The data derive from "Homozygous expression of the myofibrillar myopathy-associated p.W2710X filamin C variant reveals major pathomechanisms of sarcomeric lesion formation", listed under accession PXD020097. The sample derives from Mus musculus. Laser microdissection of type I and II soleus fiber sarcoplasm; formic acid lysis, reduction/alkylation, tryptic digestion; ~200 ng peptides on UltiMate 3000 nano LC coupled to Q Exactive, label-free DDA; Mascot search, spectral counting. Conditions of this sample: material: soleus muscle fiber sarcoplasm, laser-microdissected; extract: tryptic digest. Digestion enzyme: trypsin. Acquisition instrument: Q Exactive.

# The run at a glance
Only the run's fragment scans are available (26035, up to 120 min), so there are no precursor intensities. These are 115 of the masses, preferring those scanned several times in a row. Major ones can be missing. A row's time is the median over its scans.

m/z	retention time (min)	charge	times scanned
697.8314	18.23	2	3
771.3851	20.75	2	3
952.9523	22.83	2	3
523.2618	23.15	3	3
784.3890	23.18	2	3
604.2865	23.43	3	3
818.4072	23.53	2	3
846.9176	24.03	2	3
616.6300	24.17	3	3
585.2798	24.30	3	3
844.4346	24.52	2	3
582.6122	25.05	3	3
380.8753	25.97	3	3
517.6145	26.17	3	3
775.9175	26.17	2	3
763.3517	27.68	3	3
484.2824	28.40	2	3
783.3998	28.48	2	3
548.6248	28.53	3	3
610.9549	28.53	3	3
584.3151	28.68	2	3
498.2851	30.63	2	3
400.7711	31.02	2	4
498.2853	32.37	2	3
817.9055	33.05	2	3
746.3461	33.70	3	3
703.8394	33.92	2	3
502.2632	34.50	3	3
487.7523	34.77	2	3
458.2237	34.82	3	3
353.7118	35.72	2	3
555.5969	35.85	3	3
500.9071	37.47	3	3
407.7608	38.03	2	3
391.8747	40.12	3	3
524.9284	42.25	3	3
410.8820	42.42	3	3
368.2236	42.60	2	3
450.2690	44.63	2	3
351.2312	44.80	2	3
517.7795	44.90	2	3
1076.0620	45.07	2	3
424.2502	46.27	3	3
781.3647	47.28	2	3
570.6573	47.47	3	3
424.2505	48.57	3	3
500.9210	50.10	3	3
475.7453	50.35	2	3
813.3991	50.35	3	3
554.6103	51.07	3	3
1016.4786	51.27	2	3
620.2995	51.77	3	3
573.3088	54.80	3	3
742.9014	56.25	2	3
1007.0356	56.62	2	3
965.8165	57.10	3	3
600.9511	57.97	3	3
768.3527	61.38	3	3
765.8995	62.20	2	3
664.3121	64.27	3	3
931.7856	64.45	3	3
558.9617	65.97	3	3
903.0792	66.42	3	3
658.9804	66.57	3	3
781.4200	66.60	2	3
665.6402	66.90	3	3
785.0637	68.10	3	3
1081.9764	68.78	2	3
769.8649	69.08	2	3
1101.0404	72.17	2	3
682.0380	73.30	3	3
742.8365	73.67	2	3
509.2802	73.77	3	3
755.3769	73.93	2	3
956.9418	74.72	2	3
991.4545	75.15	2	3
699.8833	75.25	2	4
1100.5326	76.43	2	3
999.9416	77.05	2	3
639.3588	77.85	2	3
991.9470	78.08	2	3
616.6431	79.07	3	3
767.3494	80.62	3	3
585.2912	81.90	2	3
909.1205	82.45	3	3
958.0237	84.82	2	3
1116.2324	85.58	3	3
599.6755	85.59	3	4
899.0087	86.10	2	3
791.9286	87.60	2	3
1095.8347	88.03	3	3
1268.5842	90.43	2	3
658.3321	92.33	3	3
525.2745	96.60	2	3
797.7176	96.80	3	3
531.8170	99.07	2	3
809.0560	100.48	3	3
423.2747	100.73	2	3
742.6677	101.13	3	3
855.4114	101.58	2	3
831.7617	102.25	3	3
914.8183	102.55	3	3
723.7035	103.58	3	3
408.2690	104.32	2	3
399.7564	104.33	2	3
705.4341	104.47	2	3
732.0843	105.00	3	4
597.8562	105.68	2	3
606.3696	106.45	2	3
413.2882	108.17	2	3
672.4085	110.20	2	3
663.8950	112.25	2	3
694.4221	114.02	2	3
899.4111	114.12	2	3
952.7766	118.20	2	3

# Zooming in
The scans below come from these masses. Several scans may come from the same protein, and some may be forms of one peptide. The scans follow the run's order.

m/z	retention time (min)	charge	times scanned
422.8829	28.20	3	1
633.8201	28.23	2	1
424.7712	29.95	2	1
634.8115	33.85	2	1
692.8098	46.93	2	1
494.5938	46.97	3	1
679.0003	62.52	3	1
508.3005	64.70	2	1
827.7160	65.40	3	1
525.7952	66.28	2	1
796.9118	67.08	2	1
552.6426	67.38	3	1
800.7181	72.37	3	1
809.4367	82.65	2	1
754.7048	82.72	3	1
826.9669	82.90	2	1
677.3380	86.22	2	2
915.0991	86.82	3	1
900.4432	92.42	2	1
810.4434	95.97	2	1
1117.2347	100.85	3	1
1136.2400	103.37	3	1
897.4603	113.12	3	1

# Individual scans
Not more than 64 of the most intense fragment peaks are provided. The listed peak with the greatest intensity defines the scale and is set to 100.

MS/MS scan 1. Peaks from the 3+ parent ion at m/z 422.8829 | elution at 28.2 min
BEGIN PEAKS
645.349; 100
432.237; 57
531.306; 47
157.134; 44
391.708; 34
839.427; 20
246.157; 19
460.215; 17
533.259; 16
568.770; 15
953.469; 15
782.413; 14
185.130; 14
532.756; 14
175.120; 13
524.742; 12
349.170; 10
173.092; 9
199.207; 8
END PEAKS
What it could be: {"LAENGHNVWAR": "99%"}
Source protein: Ryanodine receptor 1 (Ryr1, E9PZQ0)
Peak annotations: 157.13 a2 | 175.12 y1 | 185.13 b2 | 246.16 y2 | 391.71 y6++ | 432.24 y3 | 531.31 y4 | 532.76 y9-H2O++ | 533.26 y9-H2O++ 13C | 568.77 y10-NH3++ | 645.35 y5 | 782.41 y6 | 839.43 y7 | 953.47 y8

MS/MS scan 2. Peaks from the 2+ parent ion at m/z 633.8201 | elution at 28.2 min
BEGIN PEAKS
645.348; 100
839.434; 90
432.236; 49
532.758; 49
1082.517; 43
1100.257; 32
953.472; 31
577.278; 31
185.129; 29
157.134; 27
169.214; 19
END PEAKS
The same neutral mass as scan 1, at another charge and at about the same time. Recurring here: that scan's b2, y3, y5, y7 and y8.
What it could be: {"LAENGHNVWAR": "99%"}
Source protein: Ryanodine receptor 1 (Ryr1, E9PZQ0)
Peak annotations: 157.13 a2 | 185.13 b2 | 432.24 y3 | 532.76 y9-H2O++ | 577.28 y10++ | 645.35 y5 | 839.43 y7 | 953.47 y8 | 1082.52 y9

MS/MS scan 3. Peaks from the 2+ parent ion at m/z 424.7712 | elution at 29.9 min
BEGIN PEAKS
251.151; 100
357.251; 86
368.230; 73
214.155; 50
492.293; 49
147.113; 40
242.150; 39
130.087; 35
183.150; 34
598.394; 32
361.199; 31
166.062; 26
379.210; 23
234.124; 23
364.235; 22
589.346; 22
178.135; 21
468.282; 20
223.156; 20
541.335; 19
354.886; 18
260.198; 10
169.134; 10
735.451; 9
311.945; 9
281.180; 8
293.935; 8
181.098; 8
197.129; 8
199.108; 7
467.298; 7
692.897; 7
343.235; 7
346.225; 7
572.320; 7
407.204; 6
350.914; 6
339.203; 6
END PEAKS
What it could be: {"LHLQPIK": "99%"}
Source protein: Ryanodine receptor 1 (Ryr1, E9PZQ0)
Peak annotations: 130.09 y1-NH3 | 147.11 y1 | 214.16 int LQ-CO | 223.16 a2 | 242.15 int LQ | 251.15 b2 | 260.20 y2 | 339.20 int LQP | 346.23 b3-H2O | 357.25 y3 | 364.24 b3 | 368.23 y6++ | 379.21 int HLQ | 467.30 y4-H2O | 468.28 y4-NH3 | 492.29 b4 | 572.32 b5-NH3 | 589.35 b5 | 598.39 y5 | 735.45 y6

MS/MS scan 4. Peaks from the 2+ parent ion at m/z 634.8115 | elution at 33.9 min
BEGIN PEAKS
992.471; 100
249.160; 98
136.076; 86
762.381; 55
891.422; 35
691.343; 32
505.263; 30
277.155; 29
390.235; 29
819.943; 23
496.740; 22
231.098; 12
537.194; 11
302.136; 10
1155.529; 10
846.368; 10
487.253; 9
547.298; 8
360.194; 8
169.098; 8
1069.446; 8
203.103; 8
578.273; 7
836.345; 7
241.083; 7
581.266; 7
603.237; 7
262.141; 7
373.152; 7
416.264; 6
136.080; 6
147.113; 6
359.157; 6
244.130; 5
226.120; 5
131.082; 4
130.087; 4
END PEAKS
What it could be: {"LYTEAWDKDK": "99%"}
Source protein: Nebulin (Neb, A0A571BF46)
Peak annotations: 130.09 y1-NH3 | 136.08 imm. Y | 147.11 y1 | 203.10 int TE-CO | 231.10 int TE | 244.13 y2-H2O | 249.16 a2 | 262.14 y2 | 277.16 b2 | 302.14 int TEA | 359.16 int DKD | 360.19 b3-H2O | 373.15 int AWD | 390.24 y3 | 487.25 y4-H2O | 496.74 y8++ | 505.26 y4 | 691.34 y5 | 762.38 y6 | 891.42 y7 | 992.47 y8 | 1155.53 y9

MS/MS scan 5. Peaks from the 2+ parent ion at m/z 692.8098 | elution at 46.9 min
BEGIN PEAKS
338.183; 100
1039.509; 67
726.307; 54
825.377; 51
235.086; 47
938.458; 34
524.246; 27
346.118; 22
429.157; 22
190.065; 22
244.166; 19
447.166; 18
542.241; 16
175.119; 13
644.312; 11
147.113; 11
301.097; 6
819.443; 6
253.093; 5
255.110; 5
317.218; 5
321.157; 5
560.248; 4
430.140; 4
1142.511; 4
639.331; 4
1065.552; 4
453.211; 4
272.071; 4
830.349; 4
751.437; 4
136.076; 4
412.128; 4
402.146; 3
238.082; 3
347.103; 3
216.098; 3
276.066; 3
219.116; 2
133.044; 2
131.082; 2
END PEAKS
What it could be: {"(+57.02)-C(+57.02)QTLVSDADYR": "70%"}
Source protein: Nebulin (Neb, A0A571BF46), if the peptide is right
Peak annotations: 133.04 imm. C(cam) | 136.08 imm. Y | 175.12 y1 | 190.07 a1 | 321.16 y2-NH3 | 338.18 y2 | 346.12 b2 | 429.16 b3-H2O | 430.14 b3-NH3 | 447.17 b3 | 453.21 y3 | 524.25 y4 | 542.24 b4-H2O | 560.25 b4 | 726.31 y6 | 825.38 y7 | 938.46 y8 | 1039.51 y9

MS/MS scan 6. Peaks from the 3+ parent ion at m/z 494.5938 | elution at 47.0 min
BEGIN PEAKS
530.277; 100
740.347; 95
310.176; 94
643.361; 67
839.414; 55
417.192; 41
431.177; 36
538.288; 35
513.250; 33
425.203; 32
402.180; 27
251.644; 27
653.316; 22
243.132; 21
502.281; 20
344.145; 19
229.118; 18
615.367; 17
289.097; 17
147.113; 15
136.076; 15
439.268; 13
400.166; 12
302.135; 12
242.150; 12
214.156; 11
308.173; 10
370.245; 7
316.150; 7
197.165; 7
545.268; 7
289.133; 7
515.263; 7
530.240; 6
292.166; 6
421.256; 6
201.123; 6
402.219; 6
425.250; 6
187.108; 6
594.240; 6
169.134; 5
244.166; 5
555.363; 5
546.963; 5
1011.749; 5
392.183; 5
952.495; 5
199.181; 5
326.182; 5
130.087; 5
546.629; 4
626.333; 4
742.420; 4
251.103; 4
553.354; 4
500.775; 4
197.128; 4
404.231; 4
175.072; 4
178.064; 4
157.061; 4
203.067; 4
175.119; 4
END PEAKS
What it could be: {"KC(+57.02)QILVSDIDYK": "99%"}
Source protein: Nebulin (Neb, A0A571BF46)
Peak annotations: 130.09 y1-NH3 | 136.08 imm. Y | 147.11 y1 | 175.07 int SD-CO | 187.11 int VS | 201.12 int DI-CO | 203.07 int SD | 214.16 int QI-CO | 229.12 int DI | 242.15 int QI | 289.10 int C(+57.02)Q | 289.13 b2 | 292.17 y2-H2O | 302.14 int VSD | 310.18 y2 | 316.15 int SDI | 344.15 int DID | 392.18 int IDY | 400.17 b3-NH3 | 402.18 int C(+57.02)QI | 417.19 b3 | 425.20 y3 | 431.18 int SDID | 502.28 a4 | 513.25 b4-NH3 | 515.26 int C(+57.02)QIL | 530.28 b4 | 538.29 y4 | 615.37 a5 | 626.33 b5-NH3 | 643.36 b5 | 653.32 y5 | 740.35 y6 | 839.41 y7 | 952.50 y8

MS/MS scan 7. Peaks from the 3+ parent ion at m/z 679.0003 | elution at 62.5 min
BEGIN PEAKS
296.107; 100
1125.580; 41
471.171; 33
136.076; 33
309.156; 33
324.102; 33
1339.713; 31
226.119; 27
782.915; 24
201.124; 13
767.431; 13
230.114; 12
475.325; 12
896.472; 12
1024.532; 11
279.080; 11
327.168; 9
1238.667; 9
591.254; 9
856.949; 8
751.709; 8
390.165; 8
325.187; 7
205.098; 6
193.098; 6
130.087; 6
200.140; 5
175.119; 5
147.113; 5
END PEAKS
What it could be: {"C(+57.02)YFPQTITQEYESIKK": "99%"}
Source protein: Nebulin (Neb, A0A571BF46)
Peak annotations: 130.09 y1-NH3 | 136.08 imm. Y | 147.11 y1 | 201.12 int SI | 226.12 int PQ | 230.11 int QT | 296.11 a2 | 309.16 int PQT-H2O | 324.10 b2 | 327.17 int PQT | 471.17 b3 | 475.33 y4 | 767.43 y6 | 782.92 y13++ | 896.47 y7 | 1024.53 y8 | 1125.58 y9 | 1238.67 y10 | 1339.71 y11

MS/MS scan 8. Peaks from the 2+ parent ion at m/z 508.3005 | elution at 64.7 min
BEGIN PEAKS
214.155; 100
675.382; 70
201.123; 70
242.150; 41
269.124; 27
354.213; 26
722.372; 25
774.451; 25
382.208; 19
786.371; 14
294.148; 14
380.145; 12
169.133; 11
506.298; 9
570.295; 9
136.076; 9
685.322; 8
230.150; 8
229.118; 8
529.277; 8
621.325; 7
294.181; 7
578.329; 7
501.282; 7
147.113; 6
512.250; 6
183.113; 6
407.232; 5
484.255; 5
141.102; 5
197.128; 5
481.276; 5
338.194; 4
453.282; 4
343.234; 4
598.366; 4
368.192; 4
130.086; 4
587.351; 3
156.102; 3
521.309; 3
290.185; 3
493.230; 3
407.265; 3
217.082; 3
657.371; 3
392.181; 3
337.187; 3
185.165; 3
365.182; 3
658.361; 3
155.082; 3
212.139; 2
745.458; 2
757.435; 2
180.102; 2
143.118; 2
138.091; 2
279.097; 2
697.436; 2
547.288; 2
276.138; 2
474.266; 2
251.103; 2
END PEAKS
What it could be: unidentified

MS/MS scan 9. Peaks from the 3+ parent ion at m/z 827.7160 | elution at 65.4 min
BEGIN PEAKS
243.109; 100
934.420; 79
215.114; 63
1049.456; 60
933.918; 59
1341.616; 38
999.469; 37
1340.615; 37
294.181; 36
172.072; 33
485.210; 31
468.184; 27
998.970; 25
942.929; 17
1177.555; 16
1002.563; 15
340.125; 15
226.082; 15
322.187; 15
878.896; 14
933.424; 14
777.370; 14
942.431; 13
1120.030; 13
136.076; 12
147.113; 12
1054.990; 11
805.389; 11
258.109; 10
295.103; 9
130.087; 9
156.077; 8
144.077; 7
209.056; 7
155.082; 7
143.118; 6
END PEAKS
What it could be: {"(+57.02)-NANQIQSDNVYKDEYNSFFK": "45%"}
Source protein: Nebulin (Neb, A0A571BF46), if the peptide is right
Peak annotations: 130.09 y1-NH3 | 136.08 imm. Y | 144.08 a1 | 147.11 y1 | 172.07 b1 | 215.11 a2 | 226.08 b2-NH3 | 243.11 b2 | 294.18 y2 | 340.13 b3-NH3 | 468.18 b4-NH3 | 485.21 b4 | 777.37 y12++ | 805.39 y6 | 933.42 y15-H2O++ | 933.92 y15-NH3++ | 934.42 y15-NH3++ 13C | 942.43 y15++ | 942.93 y15++ 13C | 998.97 y16++ | 999.47 y16++ 13C | 1049.46 y8 | 1120.03 y18++ | 1177.56 y9 | 1340.62 y10 | 1341.62 y10 13C

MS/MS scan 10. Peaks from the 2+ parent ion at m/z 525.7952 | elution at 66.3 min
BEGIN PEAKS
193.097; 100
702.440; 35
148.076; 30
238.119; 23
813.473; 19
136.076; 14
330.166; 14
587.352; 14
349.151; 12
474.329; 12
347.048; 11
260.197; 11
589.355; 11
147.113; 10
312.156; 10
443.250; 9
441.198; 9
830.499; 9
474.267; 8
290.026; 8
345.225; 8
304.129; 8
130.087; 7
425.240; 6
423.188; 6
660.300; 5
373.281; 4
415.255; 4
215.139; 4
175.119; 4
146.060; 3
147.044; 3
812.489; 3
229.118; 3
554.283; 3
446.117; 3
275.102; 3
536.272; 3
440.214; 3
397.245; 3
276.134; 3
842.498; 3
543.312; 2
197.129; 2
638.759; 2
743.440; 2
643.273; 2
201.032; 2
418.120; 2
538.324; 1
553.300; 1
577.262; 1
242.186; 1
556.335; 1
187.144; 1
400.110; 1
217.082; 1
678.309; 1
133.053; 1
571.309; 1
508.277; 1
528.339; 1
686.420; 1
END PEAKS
What it could be: {"(+57.02)-YQLDTLLK": "90%"}
Source protein: Nebulin (Neb, A0A571BF46)
Peak annotations: 130.09 y1-NH3 | 136.08 imm. Y | 147.11 y1 | 187.14 int TL-CO | 193.10 a1 | 197.13 int TL-H2O | 215.14 int TL | 217.08 int DT | 229.12 int LD | 242.19 y2-H2O | 260.20 y2 | 312.16 int LDT-H2O | 330.17 int LDT | 349.15 b2 | 373.28 y3 | 443.25 int LDTL | 474.33 y4 | 577.26 b4 | 589.36 y5 | 660.30 b5-H2O | 678.31 b5 | 702.44 y6 | 812.49 y7-H2O | 813.47 y7-NH3 | 830.50 y7

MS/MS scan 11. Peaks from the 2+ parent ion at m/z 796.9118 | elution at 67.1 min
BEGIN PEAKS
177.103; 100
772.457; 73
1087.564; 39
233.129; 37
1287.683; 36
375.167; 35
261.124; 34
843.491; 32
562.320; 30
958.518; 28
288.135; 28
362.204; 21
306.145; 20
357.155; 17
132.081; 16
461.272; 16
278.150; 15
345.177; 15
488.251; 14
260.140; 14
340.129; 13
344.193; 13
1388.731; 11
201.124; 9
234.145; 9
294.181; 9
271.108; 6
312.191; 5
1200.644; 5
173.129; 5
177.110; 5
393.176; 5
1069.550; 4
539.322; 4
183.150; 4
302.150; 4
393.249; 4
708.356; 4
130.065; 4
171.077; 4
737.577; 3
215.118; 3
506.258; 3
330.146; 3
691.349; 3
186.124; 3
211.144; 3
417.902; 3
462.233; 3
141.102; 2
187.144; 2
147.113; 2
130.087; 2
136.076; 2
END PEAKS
What it could be: {"(+57.02)-FTSIEDAPITVQSK": "85%"}
Source protein: Nebulin (Neb, A0A571BF46)
Peak annotations: 130.09 y1-NH3 | 147.11 y1 | 173.13 int SI-CO | 177.10 a1 | 183.15 int PI-CO | 201.12 int SI | 211.14 int PI | 234.15 y2 | 278.15 a2 | 288.14 b2-H2O | 294.18 int PIT-H2O | 306.15 b2 | 312.19 int PIT | 344.19 y3-H2O | 345.18 y3-NH3 | 362.20 y3 | 375.17 b3-H2O | 393.18 b3 | 461.27 y4 | 488.25 b4-H2O | 506.26 b4 | 539.32 int PITVQ | 562.32 y5 | 772.46 y7 | 843.49 y8 | 958.52 y9 | 1069.55 y10-H2O | 1087.56 y10 | 1200.64 y11 | 1287.68 y12 | 1388.73 y13

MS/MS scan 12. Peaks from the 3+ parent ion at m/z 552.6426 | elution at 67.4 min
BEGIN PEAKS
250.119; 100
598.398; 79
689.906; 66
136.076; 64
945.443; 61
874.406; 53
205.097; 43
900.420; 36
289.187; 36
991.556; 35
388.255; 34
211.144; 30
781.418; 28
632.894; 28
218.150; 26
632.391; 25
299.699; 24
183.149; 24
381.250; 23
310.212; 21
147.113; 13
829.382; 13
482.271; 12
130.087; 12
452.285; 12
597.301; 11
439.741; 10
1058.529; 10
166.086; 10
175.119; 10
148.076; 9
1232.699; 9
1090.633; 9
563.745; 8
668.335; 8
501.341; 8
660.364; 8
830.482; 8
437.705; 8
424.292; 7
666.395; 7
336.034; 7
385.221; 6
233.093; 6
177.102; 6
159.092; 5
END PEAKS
What it could be: {"(+57.02)-GYDLRPDAIPIVAAK": "65%"}
Source protein: Nebulin (Neb, A0A571BF46), if the peptide is right
Peak annotations: 130.09 y1-NH3 | 136.08 imm. Y | 147.11 y1 | 183.15 int IP-CO | 211.14 int IP | 218.15 y2 | 250.12 a2 | 289.19 y3 | 299.70 y6++ | 310.21 int PIV | 381.25 int PIVA | 385.22 int DLR | 388.26 y4 | 437.71 b7++ | 452.29 int PIVAA | 482.27 int DLRP | 501.34 y5 | 598.40 y6 | 632.39 y12++ | 632.89 y12++ 13C | 689.91 y13++ | 874.41 b7 | 945.44 b8 | 1058.53 b9

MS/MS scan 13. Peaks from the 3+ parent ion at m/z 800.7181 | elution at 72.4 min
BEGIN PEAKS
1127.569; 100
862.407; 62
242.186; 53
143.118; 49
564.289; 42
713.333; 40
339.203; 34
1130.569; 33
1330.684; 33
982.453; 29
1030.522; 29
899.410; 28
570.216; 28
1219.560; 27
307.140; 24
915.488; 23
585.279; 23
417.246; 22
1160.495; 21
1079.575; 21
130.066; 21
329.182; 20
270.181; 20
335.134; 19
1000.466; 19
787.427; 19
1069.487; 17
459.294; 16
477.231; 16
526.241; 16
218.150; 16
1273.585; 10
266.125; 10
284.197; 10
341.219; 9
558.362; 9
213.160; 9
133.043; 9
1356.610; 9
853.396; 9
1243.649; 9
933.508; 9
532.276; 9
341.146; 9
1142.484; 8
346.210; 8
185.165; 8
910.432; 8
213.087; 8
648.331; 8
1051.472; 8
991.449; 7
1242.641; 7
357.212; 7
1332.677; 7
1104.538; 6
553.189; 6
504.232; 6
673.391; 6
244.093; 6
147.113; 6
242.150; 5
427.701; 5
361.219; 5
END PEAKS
What it could be: {"(+57.02)-NYLHQWTC(+57.02)LPDQNDVIQAK": "70%"}
Source protein: Nebulin (Neb, A0A571BF46), if the peptide is right
Peak annotations: 133.04 imm. C(cam) | 147.11 y1 | 185.17 int VI-CO | 213.09 int PD | 213.16 int VI | 218.15 y2 | 242.15 int IQ | 244.09 int DQ | 266.13 int HQ | 307.14 a2 | 329.18 y3-NH3 | 335.13 b2 | 341.15 int PDQ | 341.22 int VIQ | 346.21 y3 | 459.29 y4 | 558.36 y5 | 564.29 y10++ | 570.22 int PDQND | 585.28 b4 | 673.39 y6 | 713.33 b5 | 787.43 y7 | 899.41 b6 | 915.49 y8 | 982.45 b7-H2O | 1000.47 b7 | 1030.52 y9 | 1127.57 y10 | 1142.48 b8-H2O | 1160.50 b8 | 1273.59 b9

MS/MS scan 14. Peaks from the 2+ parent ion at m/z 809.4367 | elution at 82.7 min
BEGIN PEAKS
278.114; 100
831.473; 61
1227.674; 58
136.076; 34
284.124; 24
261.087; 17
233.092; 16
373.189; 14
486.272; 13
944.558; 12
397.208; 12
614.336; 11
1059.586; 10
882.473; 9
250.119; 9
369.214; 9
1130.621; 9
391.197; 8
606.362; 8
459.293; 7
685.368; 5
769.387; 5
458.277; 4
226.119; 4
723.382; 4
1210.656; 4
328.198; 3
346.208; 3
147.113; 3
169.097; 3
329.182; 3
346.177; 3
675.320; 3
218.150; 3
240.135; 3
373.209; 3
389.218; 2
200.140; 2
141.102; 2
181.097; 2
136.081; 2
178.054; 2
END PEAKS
What it could be: {"YNLPADLPQFIQAK": "99%"}
Source protein: Nebulin (Neb, A0A571BF46)
Peak annotations: 136.08 imm. Y | 141.10 int PA-CO | 147.11 y1 | 169.10 int PA | 200.14 y2-H2O | 218.15 y2 | 226.12 int PQ | 250.12 a2 | 261.09 b2-NH3 | 278.11 b2 | 284.12 int PAD | 328.20 y3-H2O | 329.18 y3-NH3 | 346.21 y3 | 373.19 b3-H2O | 389.22 int QFI | 391.20 b3 | 397.21 int LPAD | 459.29 y4 | 486.27 int LPQF | 606.36 y5 | 614.34 y11++ | 685.37 int PQFIQA | 769.39 b7-H2O | 831.47 y7 | 944.56 y8 | 1059.59 y9 | 1130.62 y10 | 1210.66 y11-NH3 | 1227.67 y11

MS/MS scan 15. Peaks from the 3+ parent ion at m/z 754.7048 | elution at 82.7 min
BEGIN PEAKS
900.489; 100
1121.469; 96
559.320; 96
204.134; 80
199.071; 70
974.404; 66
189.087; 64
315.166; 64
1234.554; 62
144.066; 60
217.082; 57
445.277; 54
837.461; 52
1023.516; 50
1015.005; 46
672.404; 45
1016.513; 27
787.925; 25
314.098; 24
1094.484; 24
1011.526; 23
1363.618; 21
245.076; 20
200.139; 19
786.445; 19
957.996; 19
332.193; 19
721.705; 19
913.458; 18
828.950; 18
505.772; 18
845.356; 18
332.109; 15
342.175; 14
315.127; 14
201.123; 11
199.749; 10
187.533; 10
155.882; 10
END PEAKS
What it could be: {"DTDEEVREFLQNNLNLQGK": "99%"}
Source protein: Ryanodine receptor 1 (Ryr1, E9PZQ0)
Peak annotations: 189.09 a2 | 199.07 b2-H2O | 204.13 y2 | 217.08 b2 | 245.08 int DE | 314.10 b3-H2O | 315.17 y3-NH3 | 332.11 b3 | 332.19 y3 | 342.18 int NNL | 445.28 y4 | 559.32 y5 | 672.40 y6 | 786.45 y7 | 845.36 b7 | 900.49 y8 | 974.40 b8 | 1011.53 y9-NH3 | 1015.01 y17-NH3++ | 1023.52 y17++ | 1121.47 b9 | 1234.55 b10

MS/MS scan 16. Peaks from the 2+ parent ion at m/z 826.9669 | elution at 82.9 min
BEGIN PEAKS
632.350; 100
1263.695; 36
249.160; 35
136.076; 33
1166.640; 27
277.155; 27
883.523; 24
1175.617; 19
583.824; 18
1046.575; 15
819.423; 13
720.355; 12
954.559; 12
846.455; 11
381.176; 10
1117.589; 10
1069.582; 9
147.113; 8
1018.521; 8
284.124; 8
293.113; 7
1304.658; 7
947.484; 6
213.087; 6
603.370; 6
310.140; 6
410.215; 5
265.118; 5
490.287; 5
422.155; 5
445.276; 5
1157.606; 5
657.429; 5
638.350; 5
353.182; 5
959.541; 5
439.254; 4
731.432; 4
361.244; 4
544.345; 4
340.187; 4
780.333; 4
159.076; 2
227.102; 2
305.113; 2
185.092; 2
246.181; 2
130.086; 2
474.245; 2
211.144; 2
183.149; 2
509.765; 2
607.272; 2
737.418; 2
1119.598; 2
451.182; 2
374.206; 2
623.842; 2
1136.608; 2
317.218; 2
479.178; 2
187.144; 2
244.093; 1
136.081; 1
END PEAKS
What it could be: {"YLLPPDAPELVQAVK": "99%"}
Source protein: Nebulin (Neb, A0A571BF46)
Peak annotations: 130.09 y1-NH3 | 136.08 imm. Y | 147.11 y1 | 183.15 int LP-CO | 185.09 int PD-CO | 211.14 int LP | 213.09 int PD | 227.10 int PE | 246.18 y2 | 249.16 a2 | 277.16 b2 | 284.12 int PDA | 310.14 int PPD | 317.22 y3 | 340.19 int PEL | 381.18 int PPDA | 439.25 int PELV | 445.28 y4 | 544.35 y5 | 583.82 y11++ | 607.27 int PPDAPE | 623.84 y12-NH3++ | 632.35 y12++ | 638.35 int PELVQA | 657.43 y6 | 883.52 y8 | 954.56 y9 | 1069.58 y10 | 1166.64 y11 | 1263.70 y12

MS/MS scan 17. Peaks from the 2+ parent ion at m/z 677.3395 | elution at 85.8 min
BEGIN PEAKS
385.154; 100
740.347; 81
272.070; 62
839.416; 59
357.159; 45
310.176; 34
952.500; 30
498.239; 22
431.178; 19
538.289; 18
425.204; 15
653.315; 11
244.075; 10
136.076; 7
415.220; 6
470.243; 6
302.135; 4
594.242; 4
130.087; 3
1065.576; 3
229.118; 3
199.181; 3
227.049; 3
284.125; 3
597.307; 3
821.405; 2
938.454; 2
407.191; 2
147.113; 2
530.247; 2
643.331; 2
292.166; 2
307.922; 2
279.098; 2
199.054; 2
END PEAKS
Relative to scan 6, this peptide measures about 128.10 Da lighter. The peaks in common include that scan's y1, y2, y3, y4, y5, y6, y7 and y8.
What it could be: {"C(+57.02)QILVSDIDYK": "98%"}
Source protein: Nebulin (Neb, A0A571BF46)
Peak annotations: 130.09 y1-NH3 | 136.08 imm. Y | 147.11 y1 | 229.12 int DI | 272.07 b2-NH3 | 279.10 int DY | 284.13 int VSD-H2O | 292.17 y2-H2O | 302.14 int VSD | 310.18 y2 | 385.15 b3-NH3 | 407.19 y3-H2O | 415.22 int LVSD | 425.20 y3 | 431.18 int SDID | 498.24 b4-NH3 | 538.29 y4 | 597.31 b5-NH3 | 653.32 y5 | 740.35 y6 | 821.41 y7-H2O | 839.42 y7 | 952.50 y8 | 1065.58 y9

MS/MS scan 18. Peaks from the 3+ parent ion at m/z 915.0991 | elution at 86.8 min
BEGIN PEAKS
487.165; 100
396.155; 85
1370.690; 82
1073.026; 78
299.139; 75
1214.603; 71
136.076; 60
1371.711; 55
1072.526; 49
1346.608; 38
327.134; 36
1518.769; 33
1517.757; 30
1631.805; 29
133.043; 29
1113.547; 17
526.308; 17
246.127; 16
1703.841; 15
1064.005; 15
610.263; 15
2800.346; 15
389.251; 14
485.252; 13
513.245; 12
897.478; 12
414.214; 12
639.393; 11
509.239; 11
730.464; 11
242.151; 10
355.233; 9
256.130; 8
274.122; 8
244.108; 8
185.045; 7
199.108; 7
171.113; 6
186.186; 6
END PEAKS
What it could be: {"YYC(+57.02)LPTGWANFGVTSEEELHLTR": "99%"}
Source protein: Ryanodine receptor 1 (Ryr1, E9PZQ0)
Peak annotations: 133.04 imm. C(cam) | 136.08 imm. Y | 171.11 int PT-CO | 199.11 int PT | 244.11 int GW | 246.13 int C(+57.02)L-CO | 256.13 int PTG | 274.12 int C(+57.02)L | 299.14 a2 | 327.13 b2 | 389.25 y3 | 487.17 b3 | 509.24 int EELH | 513.25 int PTGWA | 526.31 y4 | 639.39 y5 | 897.48 y7 | 1064.01 y19-NH3++ | 1072.53 y19++ | 1073.03 y19++ 13C | 1113.55 y9 | 1214.60 y10 | 1370.69 y12 | 1517.76 y13 | 1518.77 y13 13C | 1631.81 y14

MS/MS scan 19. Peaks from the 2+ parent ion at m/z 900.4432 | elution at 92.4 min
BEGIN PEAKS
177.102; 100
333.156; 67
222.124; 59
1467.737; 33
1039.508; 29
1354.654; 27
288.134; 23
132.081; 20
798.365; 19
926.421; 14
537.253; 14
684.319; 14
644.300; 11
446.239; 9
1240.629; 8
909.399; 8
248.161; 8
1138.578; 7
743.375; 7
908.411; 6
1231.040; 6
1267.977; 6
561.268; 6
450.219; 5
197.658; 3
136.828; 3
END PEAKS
What it could be: {"(+57.02)-FQLDTVLQNFSSDTK": "70%"}
Source protein: Nebulin (Neb, A0A571BF46), if the peptide is right
Peak annotations: 177.10 a1 | 248.16 y2 | 333.16 b2 | 446.24 b3 | 450.22 y4 | 537.25 y5 | 561.27 b4 | 644.30 b5-H2O | 684.32 y6 | 743.38 b6-H2O | 798.37 y7 | 908.41 y8-H2O | 909.40 y8-NH3 | 926.42 y8 | 1039.51 y9 | 1138.58 y10 | 1354.65 y12 | 1467.74 y13

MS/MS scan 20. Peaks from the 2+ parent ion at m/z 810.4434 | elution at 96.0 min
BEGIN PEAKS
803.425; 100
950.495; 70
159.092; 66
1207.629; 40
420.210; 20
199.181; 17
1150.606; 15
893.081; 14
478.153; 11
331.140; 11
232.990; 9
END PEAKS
What it could be: {"LLWGSLFGGGLVDSAK": "90%"}
Source protein: Ryanodine receptor 1 (Ryr1, E9PZQ0)
Peak annotations: 159.09 imm. W | 199.18 a2 | 331.14 int WGS | 420.21 y4 | 803.43 y9 | 950.50 y10 | 1150.61 y12 | 1207.63 y13

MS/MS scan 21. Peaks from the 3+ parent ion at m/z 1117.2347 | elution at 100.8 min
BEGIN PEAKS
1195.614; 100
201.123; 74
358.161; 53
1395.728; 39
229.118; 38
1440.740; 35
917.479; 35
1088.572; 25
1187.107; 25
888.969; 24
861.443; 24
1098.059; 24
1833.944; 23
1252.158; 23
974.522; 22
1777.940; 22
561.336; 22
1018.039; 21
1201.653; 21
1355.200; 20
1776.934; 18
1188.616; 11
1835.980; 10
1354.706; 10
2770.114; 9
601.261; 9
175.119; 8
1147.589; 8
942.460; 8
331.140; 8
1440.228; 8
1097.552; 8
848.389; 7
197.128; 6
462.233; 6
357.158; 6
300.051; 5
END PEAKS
What it could be: {"DIEIGDGFLPVC(+57.02)SLGPGQVGHLNLGQDVSSLR": "90%"}
Source protein: Ryanodine receptor 1 (Ryr1, E9PZQ0)
Peak annotations: 175.12 y1 | 197.13 int PV | 201.12 a2 | 229.12 b2 | 357.16 int PVC(+57.02) | 358.16 b3 | 561.34 y5 | 861.44 y8 | 888.97 y17++ | 917.48 y18++ | 942.46 b9-H2O | 974.52 y9 | 1088.57 y10 | 1097.55 y21++ | 1187.11 y23-NH3++ | 1195.61 y23++ | 1201.65 y11 | 1252.16 y24++ | 1395.73 y13 | 1440.23 y28++ | 1776.93 y17 | 1777.94 y17 13C | 1833.94 y18

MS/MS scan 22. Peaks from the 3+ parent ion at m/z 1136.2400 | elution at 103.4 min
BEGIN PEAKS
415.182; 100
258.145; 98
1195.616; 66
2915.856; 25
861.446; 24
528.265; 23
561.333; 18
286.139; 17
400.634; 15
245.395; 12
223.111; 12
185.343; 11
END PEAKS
What it could be: {"(+57.02)-DIEIGDGFLPVC(+57.02)SLGPGQVGHLNLGQDVSSLR": "40%"}
Source protein: Ryanodine receptor 1 (Ryr1, E9PZQ0), if the peptide is right
Peak annotations: 258.15 a2 | 286.14 b2 | 415.18 b3 | 528.27 b4 | 561.33 y5 | 861.45 y8 | 1195.62 y23++

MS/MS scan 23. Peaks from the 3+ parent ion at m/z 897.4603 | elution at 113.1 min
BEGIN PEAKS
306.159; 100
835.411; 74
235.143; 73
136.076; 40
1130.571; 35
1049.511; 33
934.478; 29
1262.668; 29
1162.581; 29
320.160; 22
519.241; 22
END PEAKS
What it could be: {"VYGIENQDFLLHVLDVGFLPDMR": "90%"}
Source protein: Ryanodine receptor 1 (Ryr1, E9PZQ0)
Peak annotations: 136.08 imm. Y | 235.14 a2 | 306.16 y2 | 320.16 b3 | 835.41 y7 | 934.48 y8 | 1049.51 y9 | 1162.58 y10

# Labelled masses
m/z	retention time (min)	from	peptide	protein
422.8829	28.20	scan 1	LAENGHNVWAR	Ryr1
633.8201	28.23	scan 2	LAENGHNVWAR	Ryr1
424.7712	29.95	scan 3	LHLQPIK	Ryr1
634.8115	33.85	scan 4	LYTEAWDKDK	Neb
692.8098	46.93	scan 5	(+57.02)-C(+57.02)QTLVSDADYR (uncertain)	Neb, if the peptide is right
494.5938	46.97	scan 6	KC(+57.02)QILVSDIDYK	Neb
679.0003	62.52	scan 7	C(+57.02)YFPQTITQEYESIKK	Neb
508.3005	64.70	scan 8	unknown	-
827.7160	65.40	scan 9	(+57.02)-NANQIQSDNVYKDEYNSFFK (only a guess)	Neb, if the peptide is right
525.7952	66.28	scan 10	(+57.02)-YQLDTLLK	Neb
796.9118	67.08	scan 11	(+57.02)-FTSIEDAPITVQSK	Neb
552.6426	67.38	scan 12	(+57.02)-GYDLRPDAIPIVAAK (uncertain)	Neb, if the peptide is right
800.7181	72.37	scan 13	(+57.02)-NYLHQWTC(+57.02)LPDQNDVIQAK (uncertain)	Neb, if the peptide is right
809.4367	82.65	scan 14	YNLPADLPQFIQAK	Neb
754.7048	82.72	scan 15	DTDEEVREFLQNNLNLQGK	Ryr1
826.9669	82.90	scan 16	YLLPPDAPELVQAVK	Neb
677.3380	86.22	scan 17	C(+57.02)QILVSDIDYK	Neb
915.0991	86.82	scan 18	YYC(+57.02)LPTGWANFGVTSEEELHLTR	Ryr1
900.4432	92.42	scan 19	(+57.02)-FQLDTVLQNFSSDTK (uncertain)	Neb, if the peptide is right
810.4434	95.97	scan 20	LLWGSLFGGGLVDSAK	Ryr1
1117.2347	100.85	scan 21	DIEIGDGFLPVC(+57.02)SLGPGQVGHLNLGQDVSSLR	Ryr1
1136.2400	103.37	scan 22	(+57.02)-DIEIGDGFLPVC(+57.02)SLGPGQVGHLNLGQDVSSLR (only a guess)	Ryr1, if the peptide is right
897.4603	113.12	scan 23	VYGIENQDFLLHVLDVGFLPDMR	Ryr1

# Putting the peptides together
- Scans 1, 2, 3, 15, 18, 20, 21 and 23: 7 peptides of Ryanodine receptor 1 (Ryr1, E9PZQ0). These scans cover residues 822-828, 989-999, 1182-1213, 2510-2532, 2655-2677, 3545-3563 and 4354-4369 of its 5035 residues. Scan 22 may belong here too.
- Scans 4, 6, 7, 10, 11, 14, 16 and 17: 8 peptides of Nebulin (Neb, A0A571BF46). These scans cover residues 178-192, 650-657, 711-726, 988-1001, 1023-1036, 2960-2969 and 3095-3106 of its 7488 residues. Scans 5, 9, 12, 13 and 19 may belong here too.